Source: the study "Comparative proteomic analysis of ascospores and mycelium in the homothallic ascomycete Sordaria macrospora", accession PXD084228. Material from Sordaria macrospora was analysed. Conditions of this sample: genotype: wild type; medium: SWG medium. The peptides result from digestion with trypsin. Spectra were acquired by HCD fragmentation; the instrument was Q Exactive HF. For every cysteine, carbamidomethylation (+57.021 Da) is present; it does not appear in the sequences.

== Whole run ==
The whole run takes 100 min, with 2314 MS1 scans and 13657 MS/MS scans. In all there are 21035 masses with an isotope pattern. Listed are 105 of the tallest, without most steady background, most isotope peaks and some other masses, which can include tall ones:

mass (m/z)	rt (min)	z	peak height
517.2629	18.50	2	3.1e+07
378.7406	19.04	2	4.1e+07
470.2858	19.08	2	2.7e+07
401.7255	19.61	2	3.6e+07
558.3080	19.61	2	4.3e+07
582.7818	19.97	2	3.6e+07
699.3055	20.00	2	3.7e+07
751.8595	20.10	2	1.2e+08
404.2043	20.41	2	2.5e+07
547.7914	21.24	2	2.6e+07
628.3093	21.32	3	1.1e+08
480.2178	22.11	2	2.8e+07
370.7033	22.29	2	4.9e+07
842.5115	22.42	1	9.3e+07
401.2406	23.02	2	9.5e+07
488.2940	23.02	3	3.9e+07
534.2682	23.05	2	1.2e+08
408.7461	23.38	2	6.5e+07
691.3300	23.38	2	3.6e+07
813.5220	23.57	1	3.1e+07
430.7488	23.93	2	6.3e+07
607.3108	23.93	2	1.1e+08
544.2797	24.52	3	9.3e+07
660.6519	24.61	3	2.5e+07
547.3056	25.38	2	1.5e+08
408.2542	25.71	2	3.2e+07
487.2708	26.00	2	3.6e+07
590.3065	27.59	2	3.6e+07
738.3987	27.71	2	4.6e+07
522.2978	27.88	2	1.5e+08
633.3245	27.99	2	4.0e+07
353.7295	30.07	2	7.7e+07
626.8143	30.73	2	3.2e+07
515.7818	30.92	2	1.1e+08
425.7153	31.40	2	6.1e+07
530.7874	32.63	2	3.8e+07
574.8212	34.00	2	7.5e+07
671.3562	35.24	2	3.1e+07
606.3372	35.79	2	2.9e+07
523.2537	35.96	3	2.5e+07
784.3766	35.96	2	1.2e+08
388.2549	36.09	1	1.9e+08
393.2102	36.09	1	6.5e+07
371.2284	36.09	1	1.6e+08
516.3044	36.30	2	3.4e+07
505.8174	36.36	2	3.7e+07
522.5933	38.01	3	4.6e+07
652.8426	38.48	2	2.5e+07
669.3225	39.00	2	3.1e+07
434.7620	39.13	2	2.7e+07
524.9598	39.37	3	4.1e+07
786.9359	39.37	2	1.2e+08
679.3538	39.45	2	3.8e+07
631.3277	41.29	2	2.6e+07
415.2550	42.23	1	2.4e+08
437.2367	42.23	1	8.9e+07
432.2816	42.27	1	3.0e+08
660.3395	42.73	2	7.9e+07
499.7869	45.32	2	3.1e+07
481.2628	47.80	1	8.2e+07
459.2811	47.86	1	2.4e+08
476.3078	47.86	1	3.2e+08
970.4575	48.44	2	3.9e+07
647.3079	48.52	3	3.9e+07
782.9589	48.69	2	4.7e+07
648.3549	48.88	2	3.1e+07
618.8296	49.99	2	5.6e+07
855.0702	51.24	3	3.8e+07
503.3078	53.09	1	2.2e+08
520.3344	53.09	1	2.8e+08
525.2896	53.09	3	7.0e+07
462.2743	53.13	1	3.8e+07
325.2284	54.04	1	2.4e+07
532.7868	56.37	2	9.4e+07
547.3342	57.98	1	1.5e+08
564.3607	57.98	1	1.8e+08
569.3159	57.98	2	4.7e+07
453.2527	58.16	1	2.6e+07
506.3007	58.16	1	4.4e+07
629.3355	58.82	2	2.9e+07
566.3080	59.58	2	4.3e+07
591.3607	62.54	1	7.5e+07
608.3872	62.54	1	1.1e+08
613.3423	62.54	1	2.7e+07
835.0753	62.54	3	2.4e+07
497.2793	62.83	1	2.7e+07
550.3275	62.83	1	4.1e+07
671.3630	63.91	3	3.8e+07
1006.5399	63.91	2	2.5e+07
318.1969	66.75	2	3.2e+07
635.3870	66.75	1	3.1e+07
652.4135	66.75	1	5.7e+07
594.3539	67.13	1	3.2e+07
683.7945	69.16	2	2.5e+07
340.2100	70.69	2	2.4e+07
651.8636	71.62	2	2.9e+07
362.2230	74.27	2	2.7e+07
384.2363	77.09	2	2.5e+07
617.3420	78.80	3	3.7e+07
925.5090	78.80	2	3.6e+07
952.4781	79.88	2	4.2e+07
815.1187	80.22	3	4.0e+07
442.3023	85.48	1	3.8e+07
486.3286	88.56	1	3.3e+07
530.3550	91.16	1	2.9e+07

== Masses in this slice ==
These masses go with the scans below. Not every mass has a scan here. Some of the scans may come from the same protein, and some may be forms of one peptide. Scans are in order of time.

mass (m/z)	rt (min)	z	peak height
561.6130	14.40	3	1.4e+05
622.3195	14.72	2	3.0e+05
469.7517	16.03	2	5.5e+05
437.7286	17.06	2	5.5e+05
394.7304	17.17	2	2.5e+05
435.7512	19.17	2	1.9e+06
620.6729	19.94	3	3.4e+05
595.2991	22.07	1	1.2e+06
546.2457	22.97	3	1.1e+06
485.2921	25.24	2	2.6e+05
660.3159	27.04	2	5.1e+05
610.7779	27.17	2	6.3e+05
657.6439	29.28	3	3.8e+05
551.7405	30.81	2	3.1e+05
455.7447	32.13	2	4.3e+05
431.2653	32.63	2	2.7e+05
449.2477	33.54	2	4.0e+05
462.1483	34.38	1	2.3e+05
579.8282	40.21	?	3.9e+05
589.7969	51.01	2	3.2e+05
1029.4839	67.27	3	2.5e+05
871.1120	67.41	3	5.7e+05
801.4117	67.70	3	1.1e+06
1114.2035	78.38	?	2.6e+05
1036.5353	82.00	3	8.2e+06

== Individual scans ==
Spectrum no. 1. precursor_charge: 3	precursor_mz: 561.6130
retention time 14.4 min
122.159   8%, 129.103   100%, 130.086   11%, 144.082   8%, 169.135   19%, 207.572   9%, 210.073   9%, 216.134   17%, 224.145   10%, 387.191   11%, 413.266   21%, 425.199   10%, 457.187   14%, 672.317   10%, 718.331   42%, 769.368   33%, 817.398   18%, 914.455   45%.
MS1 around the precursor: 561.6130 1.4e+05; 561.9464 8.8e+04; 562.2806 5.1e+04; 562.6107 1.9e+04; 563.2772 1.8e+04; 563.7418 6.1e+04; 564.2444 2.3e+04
Interpreted peaks:
| m/z | ion |
|---|---|
| 129.103 | y1-H2O |
| 130.086 | y1-NH3 |
| 216.134 | internal SK |
| 425.199 | b4 |
| 457.187 | internal PTEE |
| 672.317 | internal PTEESK |
| 718.331 | y6 |
| 769.368 | b7 |
| 817.398 | y7 |
| 914.455 | y8 |
ID: PPTEESKPVDQAQEK (confidence 0.90)
Protein: Glycylpeptide N-tetradecanoyltransferase (SMACR_07452, A0A8S8ZCQ8)

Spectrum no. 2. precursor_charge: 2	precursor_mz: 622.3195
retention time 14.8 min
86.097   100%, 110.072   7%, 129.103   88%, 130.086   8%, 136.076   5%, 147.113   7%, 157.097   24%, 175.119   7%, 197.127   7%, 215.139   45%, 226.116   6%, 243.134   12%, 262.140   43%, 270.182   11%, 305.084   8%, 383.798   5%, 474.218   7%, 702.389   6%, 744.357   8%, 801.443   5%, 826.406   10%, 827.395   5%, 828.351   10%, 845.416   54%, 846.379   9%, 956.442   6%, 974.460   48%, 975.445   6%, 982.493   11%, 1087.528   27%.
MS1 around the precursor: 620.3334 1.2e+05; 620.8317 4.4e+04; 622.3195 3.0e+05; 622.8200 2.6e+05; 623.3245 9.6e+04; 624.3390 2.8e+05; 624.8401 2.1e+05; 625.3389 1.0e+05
Interpreted peaks:
| m/z | ion |
|---|---|
| 86.097 | immonium L/I |
| 129.103 | a2 |
| 130.086 | y1-NH3 |
| 147.113 | y1 |
| 157.097 | b2 |
| 215.139 | internal IE-CO |
| 243.134 | internal IE |
| 262.140 | y2 |
| 270.182 | b3 |
| 474.218 | y4 |
| 744.357 | y6 |
| 827.395 | y7-H2O |
| 845.416 | y7 |
| 956.442 | y8-H2O |
| 974.460 | y8 |
| 982.493 | b9 |
| 1087.528 | y9 |
ID: GVIETNRPDDK (confidence 0.99)
Protein: PCI domain-containing protein (SMACR_06143, A0A8S8ZEF2)

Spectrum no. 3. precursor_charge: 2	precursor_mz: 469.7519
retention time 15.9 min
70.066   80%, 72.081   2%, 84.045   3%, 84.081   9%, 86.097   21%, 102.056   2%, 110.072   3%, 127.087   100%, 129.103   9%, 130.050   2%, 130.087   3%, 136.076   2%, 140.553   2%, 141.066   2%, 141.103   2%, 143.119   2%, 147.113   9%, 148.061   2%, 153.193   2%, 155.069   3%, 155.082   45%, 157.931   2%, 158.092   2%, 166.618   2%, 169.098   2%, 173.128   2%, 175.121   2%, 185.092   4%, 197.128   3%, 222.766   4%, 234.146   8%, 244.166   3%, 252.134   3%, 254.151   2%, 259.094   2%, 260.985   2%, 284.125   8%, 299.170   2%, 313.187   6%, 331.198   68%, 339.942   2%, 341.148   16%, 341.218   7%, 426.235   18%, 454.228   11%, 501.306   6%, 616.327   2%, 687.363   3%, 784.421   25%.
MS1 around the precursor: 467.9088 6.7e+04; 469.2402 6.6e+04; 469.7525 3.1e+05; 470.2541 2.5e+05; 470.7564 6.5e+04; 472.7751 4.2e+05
Interpreted peaks:
| m/z | ion |
|---|---|
| 70.066 | immonium P |
| 84.081 | immonium K-NH3 |
| 86.097 | immonium L/I |
| 127.087 | a2 |
| 129.103 | y1-H2O |
| 130.087 | y1-NH3 |
| 141.103 | internal PA-CO |
| 147.113 | y1 |
| 155.082 | b2 |
| 169.098 | internal PA |
| 185.092 | internal PS |
| 234.146 | y2 |
| 252.134 | b3 |
| 284.125 | internal PAD |
| 313.187 | y3-H2O |
| 331.198 | y3 |
| 341.148 | internal PADG |
| 454.228 | internal PADGI |
| 501.306 | y5 |
| 616.327 | y6 |
| 687.363 | y7 |
| 784.421 | y8 |
ID: GPPADGIPSK (confidence 0.99)
Protein: RRM domain-containing protein (SMACR_04785, A0A8S9A4D6)

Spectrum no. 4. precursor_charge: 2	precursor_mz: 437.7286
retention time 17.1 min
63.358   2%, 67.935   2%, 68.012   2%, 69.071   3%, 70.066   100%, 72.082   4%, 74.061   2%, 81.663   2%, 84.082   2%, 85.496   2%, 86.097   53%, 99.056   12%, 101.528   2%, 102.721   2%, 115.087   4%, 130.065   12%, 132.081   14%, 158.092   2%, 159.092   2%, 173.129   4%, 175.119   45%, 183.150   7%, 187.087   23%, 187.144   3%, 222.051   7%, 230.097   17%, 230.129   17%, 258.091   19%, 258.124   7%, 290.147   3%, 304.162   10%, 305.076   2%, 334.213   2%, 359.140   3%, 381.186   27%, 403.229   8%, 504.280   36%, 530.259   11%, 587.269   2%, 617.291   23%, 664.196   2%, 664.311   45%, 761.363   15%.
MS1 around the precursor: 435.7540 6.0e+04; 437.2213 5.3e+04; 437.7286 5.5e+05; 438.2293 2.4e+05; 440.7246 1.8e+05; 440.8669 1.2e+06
Interpreted peaks:
| m/z | ion |
|---|---|
| 70.066 | immonium P |
| 74.061 | immonium T |
| 86.097 | immonium L/I |
| 158.092 | y1-NH3 |
| 175.119 | y1 |
| 183.150 | a2 |
| 230.097 | internal PC-CO |
| 258.091 | internal PC |
| 290.147 | y2 |
| 359.140 | internal PCT |
| 381.186 | y6^2 |
| 403.229 | y3 |
| 504.280 | y4 |
| 664.311 | y5 |
| 761.363 | y6 |
ID: IPCTIDR (confidence 0.99)
Protein: PCI domain-containing protein (SMACR_06143, A0A8S8ZEF2)

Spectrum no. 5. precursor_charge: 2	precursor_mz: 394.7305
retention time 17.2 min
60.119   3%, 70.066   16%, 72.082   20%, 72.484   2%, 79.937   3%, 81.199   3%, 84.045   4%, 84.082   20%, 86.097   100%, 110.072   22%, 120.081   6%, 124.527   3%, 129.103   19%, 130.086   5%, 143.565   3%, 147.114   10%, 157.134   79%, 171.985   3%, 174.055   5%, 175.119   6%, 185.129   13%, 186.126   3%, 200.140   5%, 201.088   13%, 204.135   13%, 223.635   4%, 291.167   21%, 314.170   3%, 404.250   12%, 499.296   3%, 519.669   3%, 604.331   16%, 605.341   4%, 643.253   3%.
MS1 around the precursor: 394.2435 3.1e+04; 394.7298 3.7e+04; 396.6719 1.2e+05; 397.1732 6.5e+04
Interpreted peaks:
| m/z | ion |
|---|---|
| 84.045 | immonium E-H2O |
| 84.082 | immonium K-NH3 |
| 86.097 | immonium L/I |
| 129.103 | y1-H2O |
| 130.086 | y1-NH3 |
| 147.114 | y1 |
| 157.134 | a2 |
| 185.129 | b2 |
| 186.126 | y2-H2O |
| 201.088 | internal AE |
| 204.135 | y2 |
| 291.167 | y3 |
| 314.170 | internal IAE |
| 404.250 | y4 |
| 604.331 | y6 |
ID: AIAELSGK (confidence 0.99)
Protein: RRM domain-containing protein (SMACR_04785, A0A8S9A4D6)

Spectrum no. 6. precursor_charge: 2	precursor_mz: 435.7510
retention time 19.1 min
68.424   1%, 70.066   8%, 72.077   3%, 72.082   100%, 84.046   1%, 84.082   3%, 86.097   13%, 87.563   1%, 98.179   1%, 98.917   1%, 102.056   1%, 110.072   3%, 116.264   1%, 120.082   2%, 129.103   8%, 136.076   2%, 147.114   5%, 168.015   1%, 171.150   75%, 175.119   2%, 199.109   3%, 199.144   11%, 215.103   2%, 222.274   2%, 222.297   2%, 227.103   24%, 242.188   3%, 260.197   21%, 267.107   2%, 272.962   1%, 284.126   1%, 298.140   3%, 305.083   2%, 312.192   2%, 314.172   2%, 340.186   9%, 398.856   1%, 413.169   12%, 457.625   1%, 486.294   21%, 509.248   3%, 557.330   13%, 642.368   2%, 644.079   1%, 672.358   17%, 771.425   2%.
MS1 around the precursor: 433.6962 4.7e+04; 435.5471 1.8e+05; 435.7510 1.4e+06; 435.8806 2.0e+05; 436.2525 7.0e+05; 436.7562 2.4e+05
Interpreted peaks:
| m/z | ion |
|---|---|
| 70.066 | immonium P |
| 72.082 | immonium V |
| 84.046 | immonium E-H2O |
| 84.082 | immonium K-NH3 |
| 86.097 | immonium L/I |
| 102.056 | immonium E |
| 129.103 | y1-H2O |
| 147.114 | y1 |
| 171.150 | a2 |
| 199.109 | internal PE-CO |
| 199.144 | b2 |
| 215.103 | internal VD |
| 227.103 | internal PE |
| 242.188 | y2-H2O |
| 260.197 | y2 |
| 284.126 | internal DAP |
| 298.140 | internal APE |
| 314.172 | b3 |
| 340.186 | internal PEI |
| 413.169 | internal DAPE |
| 486.294 | y4 |
| 557.330 | y5 |
| 672.358 | y6 |
| 771.425 | y7 |
ID: VVDAPEIK (confidence 0.99)
Protein: PCI domain-containing protein (SMACR_06143, A0A8S8ZEF2)

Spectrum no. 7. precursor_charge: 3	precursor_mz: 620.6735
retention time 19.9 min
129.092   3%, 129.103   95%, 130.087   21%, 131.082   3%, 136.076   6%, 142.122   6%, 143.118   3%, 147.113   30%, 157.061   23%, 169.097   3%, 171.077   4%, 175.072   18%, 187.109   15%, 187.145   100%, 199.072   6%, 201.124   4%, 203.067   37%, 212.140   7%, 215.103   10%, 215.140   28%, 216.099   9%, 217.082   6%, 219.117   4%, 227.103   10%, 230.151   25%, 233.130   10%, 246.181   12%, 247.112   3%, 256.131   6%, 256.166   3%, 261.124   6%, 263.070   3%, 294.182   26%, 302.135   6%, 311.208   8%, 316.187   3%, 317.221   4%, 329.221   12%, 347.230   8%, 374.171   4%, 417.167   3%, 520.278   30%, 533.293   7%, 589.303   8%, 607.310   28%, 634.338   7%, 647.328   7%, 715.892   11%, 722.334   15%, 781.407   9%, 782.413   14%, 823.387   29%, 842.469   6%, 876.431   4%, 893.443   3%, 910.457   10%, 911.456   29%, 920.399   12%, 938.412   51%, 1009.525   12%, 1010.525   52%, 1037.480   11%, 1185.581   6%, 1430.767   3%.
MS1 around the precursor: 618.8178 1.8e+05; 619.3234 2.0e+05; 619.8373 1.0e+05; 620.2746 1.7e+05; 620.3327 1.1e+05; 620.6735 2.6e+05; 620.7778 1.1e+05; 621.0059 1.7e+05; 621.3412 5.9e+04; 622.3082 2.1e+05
Interpreted peaks:
| m/z | ion |
|---|---|
| 129.103 | y1-H2O |
| 130.087 | y1-NH3 |
| 136.076 | immonium Y |
| 147.113 | y1 |
| 187.145 | a2 |
| 201.124 | y4-NH3^2 |
| 215.140 | b2 |
| 246.181 | y2 |
| 316.187 | b3 |
| 317.221 | y3 |
| 715.892 | y13^2 |
| 842.469 | y8 |
| 1430.767 | y13 |
ID: TLTNPYATRPAQQTAVK (confidence 0.90)
Protein: PCI domain-containing protein (SMACR_06143, A0A8S8ZEF2)

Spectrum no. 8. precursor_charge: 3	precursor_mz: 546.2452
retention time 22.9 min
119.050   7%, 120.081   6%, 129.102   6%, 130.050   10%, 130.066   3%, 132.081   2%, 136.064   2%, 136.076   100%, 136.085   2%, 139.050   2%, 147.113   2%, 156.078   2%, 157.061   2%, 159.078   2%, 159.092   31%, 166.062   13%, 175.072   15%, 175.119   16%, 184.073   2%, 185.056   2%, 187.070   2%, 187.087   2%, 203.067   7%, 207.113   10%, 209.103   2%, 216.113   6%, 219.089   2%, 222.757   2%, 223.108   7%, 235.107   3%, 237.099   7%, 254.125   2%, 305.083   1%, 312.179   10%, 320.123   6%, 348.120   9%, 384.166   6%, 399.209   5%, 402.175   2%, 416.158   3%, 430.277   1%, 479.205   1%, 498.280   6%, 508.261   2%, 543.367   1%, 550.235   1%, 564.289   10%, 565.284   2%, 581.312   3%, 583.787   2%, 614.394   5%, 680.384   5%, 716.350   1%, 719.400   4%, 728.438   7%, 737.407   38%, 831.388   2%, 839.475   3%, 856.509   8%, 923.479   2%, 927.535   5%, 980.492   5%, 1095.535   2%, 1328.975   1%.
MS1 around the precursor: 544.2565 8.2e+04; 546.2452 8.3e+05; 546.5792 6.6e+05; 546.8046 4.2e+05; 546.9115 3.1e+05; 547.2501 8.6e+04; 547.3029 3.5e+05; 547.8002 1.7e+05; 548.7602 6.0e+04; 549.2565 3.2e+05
Interpreted peaks: -
ID: none found

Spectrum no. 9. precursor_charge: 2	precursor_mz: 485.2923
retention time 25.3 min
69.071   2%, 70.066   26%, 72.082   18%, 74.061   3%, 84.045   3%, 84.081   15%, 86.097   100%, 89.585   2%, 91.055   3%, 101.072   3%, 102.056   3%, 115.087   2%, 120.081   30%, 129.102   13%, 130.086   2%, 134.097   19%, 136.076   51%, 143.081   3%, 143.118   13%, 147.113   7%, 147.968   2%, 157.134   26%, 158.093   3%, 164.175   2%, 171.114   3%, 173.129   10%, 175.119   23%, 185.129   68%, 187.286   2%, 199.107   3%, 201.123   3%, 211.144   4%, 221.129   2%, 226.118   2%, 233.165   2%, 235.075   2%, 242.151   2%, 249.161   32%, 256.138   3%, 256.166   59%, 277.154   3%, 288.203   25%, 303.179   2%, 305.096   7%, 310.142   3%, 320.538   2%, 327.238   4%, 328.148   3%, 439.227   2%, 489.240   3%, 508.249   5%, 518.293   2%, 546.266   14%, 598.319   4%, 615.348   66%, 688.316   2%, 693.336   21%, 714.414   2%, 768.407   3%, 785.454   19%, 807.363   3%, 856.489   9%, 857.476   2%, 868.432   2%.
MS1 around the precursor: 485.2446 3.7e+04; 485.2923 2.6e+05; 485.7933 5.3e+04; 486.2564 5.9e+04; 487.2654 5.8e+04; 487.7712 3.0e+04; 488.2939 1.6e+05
Interpreted peaks:
| m/z | ion |
|---|---|
| 70.066 | immonium P |
| 72.082 | immonium V |
| 74.061 | immonium T |
| 84.045 | immonium E-H2O |
| 86.097 | immonium L/I |
| 102.056 | immonium E |
| 115.087 | internal AA-CO |
| 143.081 | internal AA |
| 143.118 | internal AV-CO |
| 157.134 | a2 |
| 158.093 | y1-NH3 |
| 171.114 | internal AV |
| 175.119 | y1 |
| 185.129 | b2 |
| 199.107 | internal PT |
| 242.151 | internal AAV |
| 256.166 | b3 |
| 288.203 | y2 |
| 310.142 | internal PTE-H2O |
| 328.148 | internal PTE |
| 518.293 | y4 |
| 598.319 | y5-NH3 |
| 615.348 | y5 |
| 714.414 | y6 |
| 785.454 | y7 |
| 856.489 | y8 |
ID: IAAVPTEIR (confidence 0.99)
Protein: Glycylpeptide N-tetradecanoyltransferase (SMACR_07452, A0A8S8ZCQ8)

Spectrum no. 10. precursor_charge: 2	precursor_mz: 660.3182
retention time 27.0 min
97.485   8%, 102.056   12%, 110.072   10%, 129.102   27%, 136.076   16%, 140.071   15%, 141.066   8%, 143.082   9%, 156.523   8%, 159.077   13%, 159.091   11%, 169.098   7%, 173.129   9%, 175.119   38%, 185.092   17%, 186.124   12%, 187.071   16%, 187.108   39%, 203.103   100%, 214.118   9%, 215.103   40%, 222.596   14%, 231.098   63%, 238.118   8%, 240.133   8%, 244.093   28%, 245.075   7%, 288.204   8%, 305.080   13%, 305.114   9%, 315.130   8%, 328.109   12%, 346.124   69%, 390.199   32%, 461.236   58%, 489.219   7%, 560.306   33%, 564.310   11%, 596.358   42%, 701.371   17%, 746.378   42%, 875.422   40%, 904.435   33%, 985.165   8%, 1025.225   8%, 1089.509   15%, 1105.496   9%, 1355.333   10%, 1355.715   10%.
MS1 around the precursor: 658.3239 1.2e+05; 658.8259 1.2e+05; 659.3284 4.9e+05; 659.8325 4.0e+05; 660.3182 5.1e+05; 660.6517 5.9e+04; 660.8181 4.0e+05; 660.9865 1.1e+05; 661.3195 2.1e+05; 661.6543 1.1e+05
Interpreted peaks:
| m/z | ion |
|---|---|
| 102.056 | immonium E |
| 129.102 | y1-H2O |
| 159.091 | immonium W |
| 187.108 | internal DV-CO |
| 203.103 | a2 |
| 215.103 | internal DV |
| 231.098 | b2 |
| 244.093 | internal NE |
| 245.075 | internal ED |
| 315.130 | internal ANE |
| 328.109 | b3-H2O |
| 346.124 | b3 |
| 390.199 | y3 |
| 461.236 | y4 |
| 560.306 | y5 |
| 746.378 | y6 |
| 875.422 | y7 |
| 1089.509 | y9 |
ID: TEDVEWVANEK (confidence 0.90)
Protein: LYC1 C-terminal domain-containing protein (SMACR_03064, A0A8S8ZV68)

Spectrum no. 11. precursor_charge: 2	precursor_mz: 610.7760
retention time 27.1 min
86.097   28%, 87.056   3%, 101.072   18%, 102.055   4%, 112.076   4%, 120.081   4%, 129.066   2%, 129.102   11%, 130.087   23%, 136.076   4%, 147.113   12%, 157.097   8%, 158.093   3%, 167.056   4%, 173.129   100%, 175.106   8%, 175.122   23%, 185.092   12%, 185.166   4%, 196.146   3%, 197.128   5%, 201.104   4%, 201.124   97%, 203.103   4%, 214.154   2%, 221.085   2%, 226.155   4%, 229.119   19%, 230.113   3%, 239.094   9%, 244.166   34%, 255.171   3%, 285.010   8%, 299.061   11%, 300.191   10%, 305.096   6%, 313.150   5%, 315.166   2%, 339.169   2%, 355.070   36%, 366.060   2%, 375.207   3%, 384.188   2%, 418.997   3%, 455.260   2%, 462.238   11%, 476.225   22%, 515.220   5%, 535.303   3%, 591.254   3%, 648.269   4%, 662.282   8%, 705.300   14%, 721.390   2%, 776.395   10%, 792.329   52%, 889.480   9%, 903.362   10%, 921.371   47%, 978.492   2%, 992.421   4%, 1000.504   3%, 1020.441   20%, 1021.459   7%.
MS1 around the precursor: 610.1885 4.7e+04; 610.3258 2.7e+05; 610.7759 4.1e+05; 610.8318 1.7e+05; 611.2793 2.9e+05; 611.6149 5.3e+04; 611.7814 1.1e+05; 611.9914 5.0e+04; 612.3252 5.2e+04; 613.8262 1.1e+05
Interpreted peaks:
| m/z | ion |
|---|---|
| 86.097 | immonium L/I |
| 102.055 | immonium E |
| 158.093 | y1-NH3 |
| 173.129 | a2 |
| 175.122 | y1 |
| 201.124 | b2 |
| 229.119 | internal VE |
| 300.191 | b3 |
| 476.225 | y3 |
| 591.254 | y4 |
| 648.269 | y5 |
| 705.300 | y6 |
| 792.329 | y7 |
| 903.362 | y8-H2O |
| 921.371 | y8 |
| 1020.441 | y9 |
ID: SLVESGGDWDR (confidence 0.90)
Protein: PCI domain-containing protein (SMACR_06143, A0A8S8ZEF2)

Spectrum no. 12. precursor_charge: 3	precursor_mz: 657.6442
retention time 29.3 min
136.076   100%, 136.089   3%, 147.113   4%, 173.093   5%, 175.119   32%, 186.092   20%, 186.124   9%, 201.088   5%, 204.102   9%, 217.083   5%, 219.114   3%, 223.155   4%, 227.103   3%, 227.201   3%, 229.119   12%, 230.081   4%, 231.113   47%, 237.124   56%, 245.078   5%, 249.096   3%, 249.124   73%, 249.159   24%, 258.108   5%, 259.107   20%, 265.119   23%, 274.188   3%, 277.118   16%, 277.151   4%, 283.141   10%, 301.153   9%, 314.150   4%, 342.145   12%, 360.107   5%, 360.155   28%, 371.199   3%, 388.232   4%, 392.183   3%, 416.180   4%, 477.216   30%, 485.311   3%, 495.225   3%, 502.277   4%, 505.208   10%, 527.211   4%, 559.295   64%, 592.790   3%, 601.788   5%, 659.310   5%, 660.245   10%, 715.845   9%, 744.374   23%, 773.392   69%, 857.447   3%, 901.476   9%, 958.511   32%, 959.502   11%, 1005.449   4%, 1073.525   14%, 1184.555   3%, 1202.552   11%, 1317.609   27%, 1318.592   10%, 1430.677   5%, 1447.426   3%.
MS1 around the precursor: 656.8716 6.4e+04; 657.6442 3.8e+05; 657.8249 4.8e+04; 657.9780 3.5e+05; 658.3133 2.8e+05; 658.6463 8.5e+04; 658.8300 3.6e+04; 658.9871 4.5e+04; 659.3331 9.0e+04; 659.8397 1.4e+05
Interpreted peaks:
| m/z | ion |
|---|---|
| 136.076 | immonium Y |
| 175.119 | y1 |
| 186.124 | internal GK |
| 217.083 | internal DE-CO |
| 229.119 | internal ID |
| 237.124 | internal TY-CO |
| 245.078 | internal DE |
| 249.124 | a2 |
| 259.107 | b2-H2O |
| 265.119 | internal TY |
| 274.188 | y2 |
| 277.118 | b2 |
| 301.153 | internal DGK |
| 360.107 | internal DED |
| 360.155 | b3-H2O |
| 371.199 | y3-NH3 |
| 388.232 | y3 |
| 392.183 | internal YID |
| 416.180 | internal DGKD |
| 502.277 | y4 |
| 559.295 | y5 |
| 592.790 | y11-H2O^2 |
| 601.788 | y11^2 |
| 659.310 | y12^2 |
| 715.845 | y13^2 |
| 773.392 | y7 |
| 901.476 | y8 |
| 958.511 | y9 |
| 1073.525 | y10 |
| 1184.555 | y11-H2O |
| 1317.609 | y12 |
| 1430.677 | y13 |
ID: EFTYIDEDGKDVGNNVR (confidence 0.99)
Protein: ENTH domain-containing protein (SMACR_03415, A0A8S8ZF98)

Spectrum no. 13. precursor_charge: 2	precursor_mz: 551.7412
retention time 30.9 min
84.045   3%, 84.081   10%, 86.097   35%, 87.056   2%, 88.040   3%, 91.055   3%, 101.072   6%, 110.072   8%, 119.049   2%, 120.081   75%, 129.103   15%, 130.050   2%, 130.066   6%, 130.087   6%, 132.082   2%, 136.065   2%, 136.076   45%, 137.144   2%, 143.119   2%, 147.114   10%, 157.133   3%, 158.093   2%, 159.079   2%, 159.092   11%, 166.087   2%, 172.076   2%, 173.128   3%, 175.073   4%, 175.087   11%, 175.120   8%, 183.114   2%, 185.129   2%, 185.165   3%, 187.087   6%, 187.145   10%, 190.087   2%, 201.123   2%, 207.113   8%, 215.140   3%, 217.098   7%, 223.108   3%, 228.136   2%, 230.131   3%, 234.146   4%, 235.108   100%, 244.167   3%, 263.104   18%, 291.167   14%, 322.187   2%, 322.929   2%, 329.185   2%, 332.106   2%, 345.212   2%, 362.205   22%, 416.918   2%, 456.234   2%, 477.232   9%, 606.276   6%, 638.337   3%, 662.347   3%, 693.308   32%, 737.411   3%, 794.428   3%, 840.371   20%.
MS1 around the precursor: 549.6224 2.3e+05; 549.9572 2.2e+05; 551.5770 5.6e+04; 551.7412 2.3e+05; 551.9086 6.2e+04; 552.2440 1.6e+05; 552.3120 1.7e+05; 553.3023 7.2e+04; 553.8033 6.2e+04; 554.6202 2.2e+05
Interpreted peaks:
| m/z | ion |
|---|---|
| 84.045 | immonium E-H2O |
| 84.081 | immonium K-NH3 |
| 88.040 | a1 |
| 120.081 | immonium F |
| 129.103 | y1-H2O |
| 130.087 | y1-NH3 |
| 147.114 | y1 |
| 234.146 | y2 |
| 235.108 | a2 |
| 263.104 | b2 |
| 291.167 | y3 |
| 362.205 | y4 |
| 477.232 | y5 |
| 606.276 | y6 |
| 693.308 | y7 |
| 840.371 | y8 |
ID: DFFSEDAGSK (confidence 0.99)
Protein: Dolichyl-diphosphooligosaccharide--protein glycosyltransferase subunit WBP1 (SMACR_01348, A0A8S8ZQY6)

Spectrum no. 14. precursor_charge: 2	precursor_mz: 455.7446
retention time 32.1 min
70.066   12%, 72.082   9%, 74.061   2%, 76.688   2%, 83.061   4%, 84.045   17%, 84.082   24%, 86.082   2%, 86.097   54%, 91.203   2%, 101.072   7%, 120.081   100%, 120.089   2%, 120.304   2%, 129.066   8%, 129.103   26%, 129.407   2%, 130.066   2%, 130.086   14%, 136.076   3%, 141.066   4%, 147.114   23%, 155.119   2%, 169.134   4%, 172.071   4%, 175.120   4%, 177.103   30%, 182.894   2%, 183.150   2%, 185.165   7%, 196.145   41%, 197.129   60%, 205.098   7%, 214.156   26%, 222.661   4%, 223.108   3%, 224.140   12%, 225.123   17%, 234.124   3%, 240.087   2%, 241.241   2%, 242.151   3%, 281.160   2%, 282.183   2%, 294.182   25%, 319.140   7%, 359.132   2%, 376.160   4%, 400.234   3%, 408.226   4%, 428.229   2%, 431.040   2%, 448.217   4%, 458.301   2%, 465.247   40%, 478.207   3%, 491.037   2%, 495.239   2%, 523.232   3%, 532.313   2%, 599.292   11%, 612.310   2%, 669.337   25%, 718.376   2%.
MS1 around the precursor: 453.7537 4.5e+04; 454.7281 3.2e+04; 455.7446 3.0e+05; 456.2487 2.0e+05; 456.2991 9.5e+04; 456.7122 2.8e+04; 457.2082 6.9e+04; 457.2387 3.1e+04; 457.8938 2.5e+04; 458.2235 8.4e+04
Interpreted peaks:
| m/z | ion |
|---|---|
| 84.045 | immonium Q-NH3 |
| 84.082 | immonium K-NH3 |
| 86.097 | immonium L/I |
| 101.072 | a1 |
| 120.081 | immonium F |
| 129.103 | y1-H2O |
| 130.086 | y1-NH3 |
| 147.114 | y1 |
| 172.071 | internal GN |
| 177.103 | internal GF-CO |
| 205.098 | internal GF |
| 214.156 | a2 |
| 224.140 | b2-H2O |
| 225.123 | b2-NH3 |
| 242.151 | b2 |
| 281.160 | b3-H2O |
| 294.182 | y2 |
| 319.140 | internal FGN |
| 376.160 | internal GFGN |
| 408.226 | y3 |
| 428.229 | b4-H2O |
| 448.217 | y4-NH3 |
| 465.247 | y4 |
| 599.292 | b6-H2O |
| 612.310 | y5 |
| 669.337 | y6 |
ID: QLGFGNFK (confidence 0.99)
Protein: Amidophosphoribosyltransferase (SMACR_04380, A0A8S8ZJQ4)

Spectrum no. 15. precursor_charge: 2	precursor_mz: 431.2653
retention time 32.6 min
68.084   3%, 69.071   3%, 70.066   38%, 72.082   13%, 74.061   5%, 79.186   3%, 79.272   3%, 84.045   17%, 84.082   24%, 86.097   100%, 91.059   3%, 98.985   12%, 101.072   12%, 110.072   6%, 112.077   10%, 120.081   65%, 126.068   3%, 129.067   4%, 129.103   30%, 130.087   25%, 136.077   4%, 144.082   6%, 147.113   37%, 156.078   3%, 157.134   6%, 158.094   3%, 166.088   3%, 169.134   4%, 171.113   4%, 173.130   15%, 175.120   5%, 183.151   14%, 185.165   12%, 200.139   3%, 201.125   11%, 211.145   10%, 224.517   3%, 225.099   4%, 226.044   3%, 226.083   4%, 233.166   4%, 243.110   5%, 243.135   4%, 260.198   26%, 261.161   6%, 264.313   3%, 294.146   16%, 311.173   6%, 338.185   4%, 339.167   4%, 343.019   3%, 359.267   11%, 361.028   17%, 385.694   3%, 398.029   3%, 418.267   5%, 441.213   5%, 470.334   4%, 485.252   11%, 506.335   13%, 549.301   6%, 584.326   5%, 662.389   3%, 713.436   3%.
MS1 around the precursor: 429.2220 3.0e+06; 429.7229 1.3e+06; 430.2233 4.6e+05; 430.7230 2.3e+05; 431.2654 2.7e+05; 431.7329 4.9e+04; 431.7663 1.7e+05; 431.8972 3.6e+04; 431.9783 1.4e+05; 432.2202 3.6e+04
Interpreted peaks:
| m/z | ion |
|---|---|
| 72.082 | immonium V |
| 84.045 | immonium Q-NH3 |
| 84.082 | immonium K-NH3 |
| 86.097 | immonium L/I |
| 101.072 | a1 |
| 120.081 | immonium F |
| 129.103 | y1-H2O |
| 130.087 | y1-NH3 |
| 147.113 | y1 |
| 225.099 | b2-H2O |
| 226.083 | b2-NH3 |
| 233.166 | internal IF-CO |
| 243.110 | b2 |
| 260.198 | y2 |
| 261.161 | internal IF |
| 338.185 | b3-H2O |
| 339.167 | b3-NH3 |
| 359.267 | y3 |
| 485.252 | b4-H2O |
| 506.335 | y4 |
| 584.326 | b5-H2O |
ID: QNIFVIK (confidence 0.98)
Protein: ENTH domain-containing protein (SMACR_03415, A0A8S8ZF98)

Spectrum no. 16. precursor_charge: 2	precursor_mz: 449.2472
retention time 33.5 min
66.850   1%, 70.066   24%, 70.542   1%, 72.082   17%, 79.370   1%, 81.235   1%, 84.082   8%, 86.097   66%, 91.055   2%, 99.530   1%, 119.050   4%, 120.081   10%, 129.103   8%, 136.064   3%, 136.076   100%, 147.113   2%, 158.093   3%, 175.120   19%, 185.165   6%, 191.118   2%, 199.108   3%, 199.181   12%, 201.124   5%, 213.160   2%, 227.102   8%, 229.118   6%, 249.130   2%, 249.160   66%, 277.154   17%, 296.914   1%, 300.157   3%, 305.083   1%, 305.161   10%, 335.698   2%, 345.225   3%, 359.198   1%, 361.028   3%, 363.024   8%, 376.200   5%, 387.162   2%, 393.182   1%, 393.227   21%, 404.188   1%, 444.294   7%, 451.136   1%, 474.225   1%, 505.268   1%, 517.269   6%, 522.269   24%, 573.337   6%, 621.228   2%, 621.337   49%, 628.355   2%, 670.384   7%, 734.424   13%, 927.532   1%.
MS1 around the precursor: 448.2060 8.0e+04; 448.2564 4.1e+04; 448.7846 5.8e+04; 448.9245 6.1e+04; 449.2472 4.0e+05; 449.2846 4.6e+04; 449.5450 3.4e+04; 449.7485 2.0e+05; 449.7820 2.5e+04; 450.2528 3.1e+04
Interpreted peaks:
| m/z | ion |
|---|---|
| 72.082 | immonium V |
| 86.097 | immonium L/I |
| 120.081 | immonium F |
| 136.076 | immonium Y |
| 158.093 | y1-NH3 |
| 175.120 | y1 |
| 185.165 | internal LV-CO |
| 201.124 | internal VE-CO |
| 213.160 | internal LV |
| 229.118 | internal VE |
| 249.160 | a2 |
| 277.154 | b2 |
| 300.157 | internal VEA |
| 305.161 | y2-NH3 |
| 359.198 | y6-NH3^2 |
| 376.200 | y3-NH3 |
| 393.227 | y3 |
| 505.268 | b4 |
| 522.269 | y4 |
| 621.337 | y5 |
| 734.424 | y6 |
ID: YLVEAFR (confidence 0.99)
Protein: LYC1 C-terminal domain-containing protein (SMACR_03064, A0A8S8ZV68)

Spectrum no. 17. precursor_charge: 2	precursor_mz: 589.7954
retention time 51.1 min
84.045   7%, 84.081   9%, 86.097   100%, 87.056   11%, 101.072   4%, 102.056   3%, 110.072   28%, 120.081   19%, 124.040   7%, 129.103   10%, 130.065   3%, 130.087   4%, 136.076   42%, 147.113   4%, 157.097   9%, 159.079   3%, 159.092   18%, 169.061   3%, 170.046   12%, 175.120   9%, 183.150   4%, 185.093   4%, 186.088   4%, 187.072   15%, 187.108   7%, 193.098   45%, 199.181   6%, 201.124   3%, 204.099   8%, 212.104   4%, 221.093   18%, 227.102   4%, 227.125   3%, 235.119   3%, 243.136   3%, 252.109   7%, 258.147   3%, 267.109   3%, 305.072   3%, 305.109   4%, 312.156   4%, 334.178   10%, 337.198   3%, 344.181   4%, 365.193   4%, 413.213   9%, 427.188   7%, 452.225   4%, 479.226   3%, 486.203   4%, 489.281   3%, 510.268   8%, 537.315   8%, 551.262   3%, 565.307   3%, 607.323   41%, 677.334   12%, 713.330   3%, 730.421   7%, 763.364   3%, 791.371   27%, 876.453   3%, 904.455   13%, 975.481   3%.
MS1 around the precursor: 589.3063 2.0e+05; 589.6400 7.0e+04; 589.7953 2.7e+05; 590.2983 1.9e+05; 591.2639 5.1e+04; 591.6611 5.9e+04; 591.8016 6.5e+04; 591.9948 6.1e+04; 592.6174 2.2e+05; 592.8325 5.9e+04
Interpreted peaks:
| m/z | ion |
|---|---|
| 84.045 | a1 |
| 86.097 | immonium L/I |
| 87.056 | immonium N |
| 101.072 | immonium Q |
| 110.072 | immonium H |
| 186.088 | y2-H2O |
| 187.072 | y2-NH3 |
| 204.099 | y2 |
| 312.156 | a3 |
| 365.193 | internal IHN |
| 427.188 | b4 |
| 452.225 | internal SIHN |
| 677.334 | b6 |
| 791.371 | b7 |
| 904.455 | b8 |
| 975.481 | b9 |
ID: (pyro)-QDISIHNIANA (confidence 0.98)
Protein: Amidophosphoribosyltransferase (SMACR_04380, A0A8S8ZJQ4)
Likely co-fragmented peptide: GYILPSWDNLPPHEK (3+, m/z 589.30): y1 147.113, b2 221.093, b3 334.178, y3 413.213, y4 510.268, y5 607.323

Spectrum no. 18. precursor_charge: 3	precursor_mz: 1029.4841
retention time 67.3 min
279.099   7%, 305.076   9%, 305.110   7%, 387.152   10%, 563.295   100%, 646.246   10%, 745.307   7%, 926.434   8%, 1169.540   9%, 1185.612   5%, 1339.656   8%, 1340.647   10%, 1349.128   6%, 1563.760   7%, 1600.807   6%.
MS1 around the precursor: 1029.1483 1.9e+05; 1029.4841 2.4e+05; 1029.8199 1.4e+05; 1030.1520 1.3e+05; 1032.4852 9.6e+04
Interpreted peaks:
| m/z | ion |
|---|---|
| 279.099 | b2 |
| 387.152 | internal DPSS |
| 563.295 | y4 |
| 646.246 | internal PSSDCV |
| 926.434 | y7 |
| 1169.540 | y10 |
| 1339.656 | y12 |
| 1563.760 | y14 |
ID: YDPSSDCVVVTEGISHGIGSVFTDPQYR isolated at M+1 (confidence 0.60)
Protein: LYC1 C-terminal domain-containing protein (SMACR_03064, A0A8S8ZV68), if the peptide is right

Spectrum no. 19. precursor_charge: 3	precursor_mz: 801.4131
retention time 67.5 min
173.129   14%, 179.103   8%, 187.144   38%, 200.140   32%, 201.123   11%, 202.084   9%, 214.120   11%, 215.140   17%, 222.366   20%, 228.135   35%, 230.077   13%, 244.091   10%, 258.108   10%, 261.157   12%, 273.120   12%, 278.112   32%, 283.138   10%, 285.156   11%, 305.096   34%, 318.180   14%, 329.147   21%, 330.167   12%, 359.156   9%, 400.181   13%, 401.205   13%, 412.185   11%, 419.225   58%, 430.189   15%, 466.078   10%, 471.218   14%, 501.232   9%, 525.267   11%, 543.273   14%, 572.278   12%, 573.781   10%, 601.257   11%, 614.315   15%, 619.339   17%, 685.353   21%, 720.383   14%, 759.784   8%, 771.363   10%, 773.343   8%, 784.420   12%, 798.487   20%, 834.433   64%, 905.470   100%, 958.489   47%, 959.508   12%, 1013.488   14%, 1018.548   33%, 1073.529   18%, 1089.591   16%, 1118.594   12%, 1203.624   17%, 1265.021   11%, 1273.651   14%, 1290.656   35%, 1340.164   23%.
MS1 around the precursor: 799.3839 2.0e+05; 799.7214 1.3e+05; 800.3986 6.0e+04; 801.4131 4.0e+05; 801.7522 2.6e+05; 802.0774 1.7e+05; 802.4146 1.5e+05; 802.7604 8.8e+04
Interpreted peaks:
| m/z | ion |
|---|---|
| 173.129 | internal SL-CO |
| 187.144 | a2 |
| 201.123 | internal SL |
| 202.084 | internal SN |
| 214.120 | internal VN |
| 215.140 | b2 |
| 230.077 | internal ND |
| 258.108 | internal DAA |
| 261.157 | y2 |
| 273.120 | internal SNA |
| 285.156 | internal AVN |
| 318.180 | y3 |
| 329.147 | internal VND |
| 330.167 | b3 |
| 359.156 | internal TDAA |
| 400.181 | internal AVND |
| 401.205 | b4 |
| 419.225 | y4 |
| 525.267 | b6-H2O |
| 543.273 | b6 |
| 614.315 | b7 |
| 619.339 | y6 |
| 685.353 | b8 |
| 720.383 | y7 |
| 784.420 | b9 |
| 834.433 | y8 |
| 905.470 | y9 |
| 1013.488 | b11 |
| 1018.548 | y10 |
| 1089.591 | y11 |
| 1203.624 | y12 |
| 1273.651 | y13-NH3 |
| 1290.656 | y13 |
ID: ITDAAAAAVNDVSNALANTSLTGNK (confidence 0.99)
Protein: RRM domain-containing protein (SMACR_04785, A0A8S9A4D6)

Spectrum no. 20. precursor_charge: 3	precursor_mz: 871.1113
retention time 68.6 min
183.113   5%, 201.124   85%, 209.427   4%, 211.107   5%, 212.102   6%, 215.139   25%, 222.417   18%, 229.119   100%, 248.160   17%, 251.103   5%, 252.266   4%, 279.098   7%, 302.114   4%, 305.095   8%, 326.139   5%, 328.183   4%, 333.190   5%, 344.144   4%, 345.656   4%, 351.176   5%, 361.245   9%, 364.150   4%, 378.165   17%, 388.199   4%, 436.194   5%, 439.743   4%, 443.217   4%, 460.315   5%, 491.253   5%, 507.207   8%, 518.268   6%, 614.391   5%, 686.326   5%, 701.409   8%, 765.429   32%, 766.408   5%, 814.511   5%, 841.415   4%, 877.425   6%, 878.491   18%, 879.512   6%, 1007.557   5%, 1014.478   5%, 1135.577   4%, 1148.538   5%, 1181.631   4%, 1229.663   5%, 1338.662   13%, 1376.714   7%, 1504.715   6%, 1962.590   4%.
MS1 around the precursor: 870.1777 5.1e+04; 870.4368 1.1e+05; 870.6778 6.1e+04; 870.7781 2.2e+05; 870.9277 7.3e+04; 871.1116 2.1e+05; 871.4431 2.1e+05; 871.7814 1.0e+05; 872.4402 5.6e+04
Interpreted peaks: -
ID: none found

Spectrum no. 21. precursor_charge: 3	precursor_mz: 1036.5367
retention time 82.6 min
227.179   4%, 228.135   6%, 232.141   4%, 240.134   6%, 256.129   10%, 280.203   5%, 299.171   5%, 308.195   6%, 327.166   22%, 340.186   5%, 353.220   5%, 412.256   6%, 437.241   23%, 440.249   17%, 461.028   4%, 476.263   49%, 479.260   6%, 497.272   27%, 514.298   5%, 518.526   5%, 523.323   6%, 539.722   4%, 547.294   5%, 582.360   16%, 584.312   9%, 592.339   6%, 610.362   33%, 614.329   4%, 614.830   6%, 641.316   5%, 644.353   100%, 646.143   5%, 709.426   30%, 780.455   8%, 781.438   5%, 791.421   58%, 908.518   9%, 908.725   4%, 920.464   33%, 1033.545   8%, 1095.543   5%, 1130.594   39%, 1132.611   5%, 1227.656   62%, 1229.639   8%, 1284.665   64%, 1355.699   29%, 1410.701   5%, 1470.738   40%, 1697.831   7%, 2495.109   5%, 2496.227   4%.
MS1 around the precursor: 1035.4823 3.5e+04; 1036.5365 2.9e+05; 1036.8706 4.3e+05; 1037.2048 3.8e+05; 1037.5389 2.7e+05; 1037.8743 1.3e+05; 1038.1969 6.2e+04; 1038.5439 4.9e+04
Interpreted peaks: -
ID: no confident match

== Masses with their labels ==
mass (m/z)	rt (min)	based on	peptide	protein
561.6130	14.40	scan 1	PPTEESKPVDQAQEK	Glycylpeptide N-tetradecanoyltransferase (A0A8S8ZCQ8)
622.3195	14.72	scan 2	GVIETNRPDDK	PCI domain-containing protein (A0A8S8ZEF2)
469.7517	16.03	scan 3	GPPADGIPSK	RRM domain-containing protein (A0A8S9A4D6)
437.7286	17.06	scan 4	IPCTIDR	PCI domain-containing protein (A0A8S8ZEF2)
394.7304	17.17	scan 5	AIAELSGK	RRM domain-containing protein (A0A8S9A4D6)
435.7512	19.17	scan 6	VVDAPEIK	PCI domain-containing protein (A0A8S8ZEF2)
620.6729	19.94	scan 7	TLTNPYATRPAQQTAVK	PCI domain-containing protein (A0A8S8ZEF2)
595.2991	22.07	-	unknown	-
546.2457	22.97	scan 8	unknown	-
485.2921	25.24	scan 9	IAAVPTEIR	Glycylpeptide N-tetradecanoyltransferase (A0A8S8ZCQ8)
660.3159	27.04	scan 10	TEDVEWVANEK	LYC1 C-terminal domain-containing protein (A0A8S8ZV68)
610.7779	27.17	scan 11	SLVESGGDWDR	PCI domain-containing protein (A0A8S8ZEF2)
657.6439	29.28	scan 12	EFTYIDEDGKDVGNNVR	ENTH domain-containing protein (A0A8S8ZF98)
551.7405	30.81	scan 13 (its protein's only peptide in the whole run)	DFFSEDAGSK	Dolichyl-diphosphooligosaccharide--protein glycosyltransferase subunit WBP1 (A0A8S8ZQY6) (rests on one peptide)
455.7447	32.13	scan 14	QLGFGNFK	Amidophosphoribosyltransferase (A0A8S8ZJQ4)
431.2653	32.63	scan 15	QNIFVIK	ENTH domain-containing protein (A0A8S8ZF98)
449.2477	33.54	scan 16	YLVEAFR	LYC1 C-terminal domain-containing protein (A0A8S8ZV68)
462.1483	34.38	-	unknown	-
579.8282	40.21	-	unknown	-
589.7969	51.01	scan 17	(pyro)-QDISIHNIANA	Amidophosphoribosyltransferase (A0A8S8ZJQ4)
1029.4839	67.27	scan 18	YDPSSDCVVVTEGISHGIGSVFTDPQYR isolated at M+1 (uncertain)	LYC1 C-terminal domain-containing protein (A0A8S8ZV68), if the peptide is right
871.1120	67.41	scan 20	unknown	-
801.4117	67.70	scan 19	ITDAAAAAVNDVSNALANTSLTGNK	RRM domain-containing protein (A0A8S9A4D6)
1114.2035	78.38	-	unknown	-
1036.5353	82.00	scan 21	unknown	-

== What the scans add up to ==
- Scans 1 and 9: 2 peptides of Glycylpeptide N-tetradecanoyltransferase (SMACR_07452, A0A8S8ZCQ8). These scans cover residues 2-16 and 271-279 of its 571 residues.
- Scans 2, 4, 6, 7 and 11: 5 peptides of PCI domain-containing protein (SMACR_06143, A0A8S8ZEF2). These scans cover residues 21-37, 204-214, 278-285, 438-444 and 449-459 of its 492 residues.
- Scans 3, 5 and 19: 3 peptides of RRM domain-containing protein (SMACR_04785, A0A8S9A4D6). These scans cover residues 8-32, 110-117 and 221-230 of its 390 residues.
- Scans 10 and 16: 2 peptides of LYC1 C-terminal domain-containing protein (SMACR_03064, A0A8S8ZV68). These scans cover residues 364-370 and 436-446 of its 450 residues. Scan 18 may belong here too.
- Scans 12 and 15: 2 peptides of ENTH domain-containing protein (SMACR_03415, A0A8S8ZF98). These scans cover residues 97-103 and 107-123 of its 592 residues.
- Scans 14 and 17: 2 peptides of Amidophosphoribosyltransferase (SMACR_04380, A0A8S8ZJQ4). These scans cover residues 223-230 and 536-546 of its 546 residues.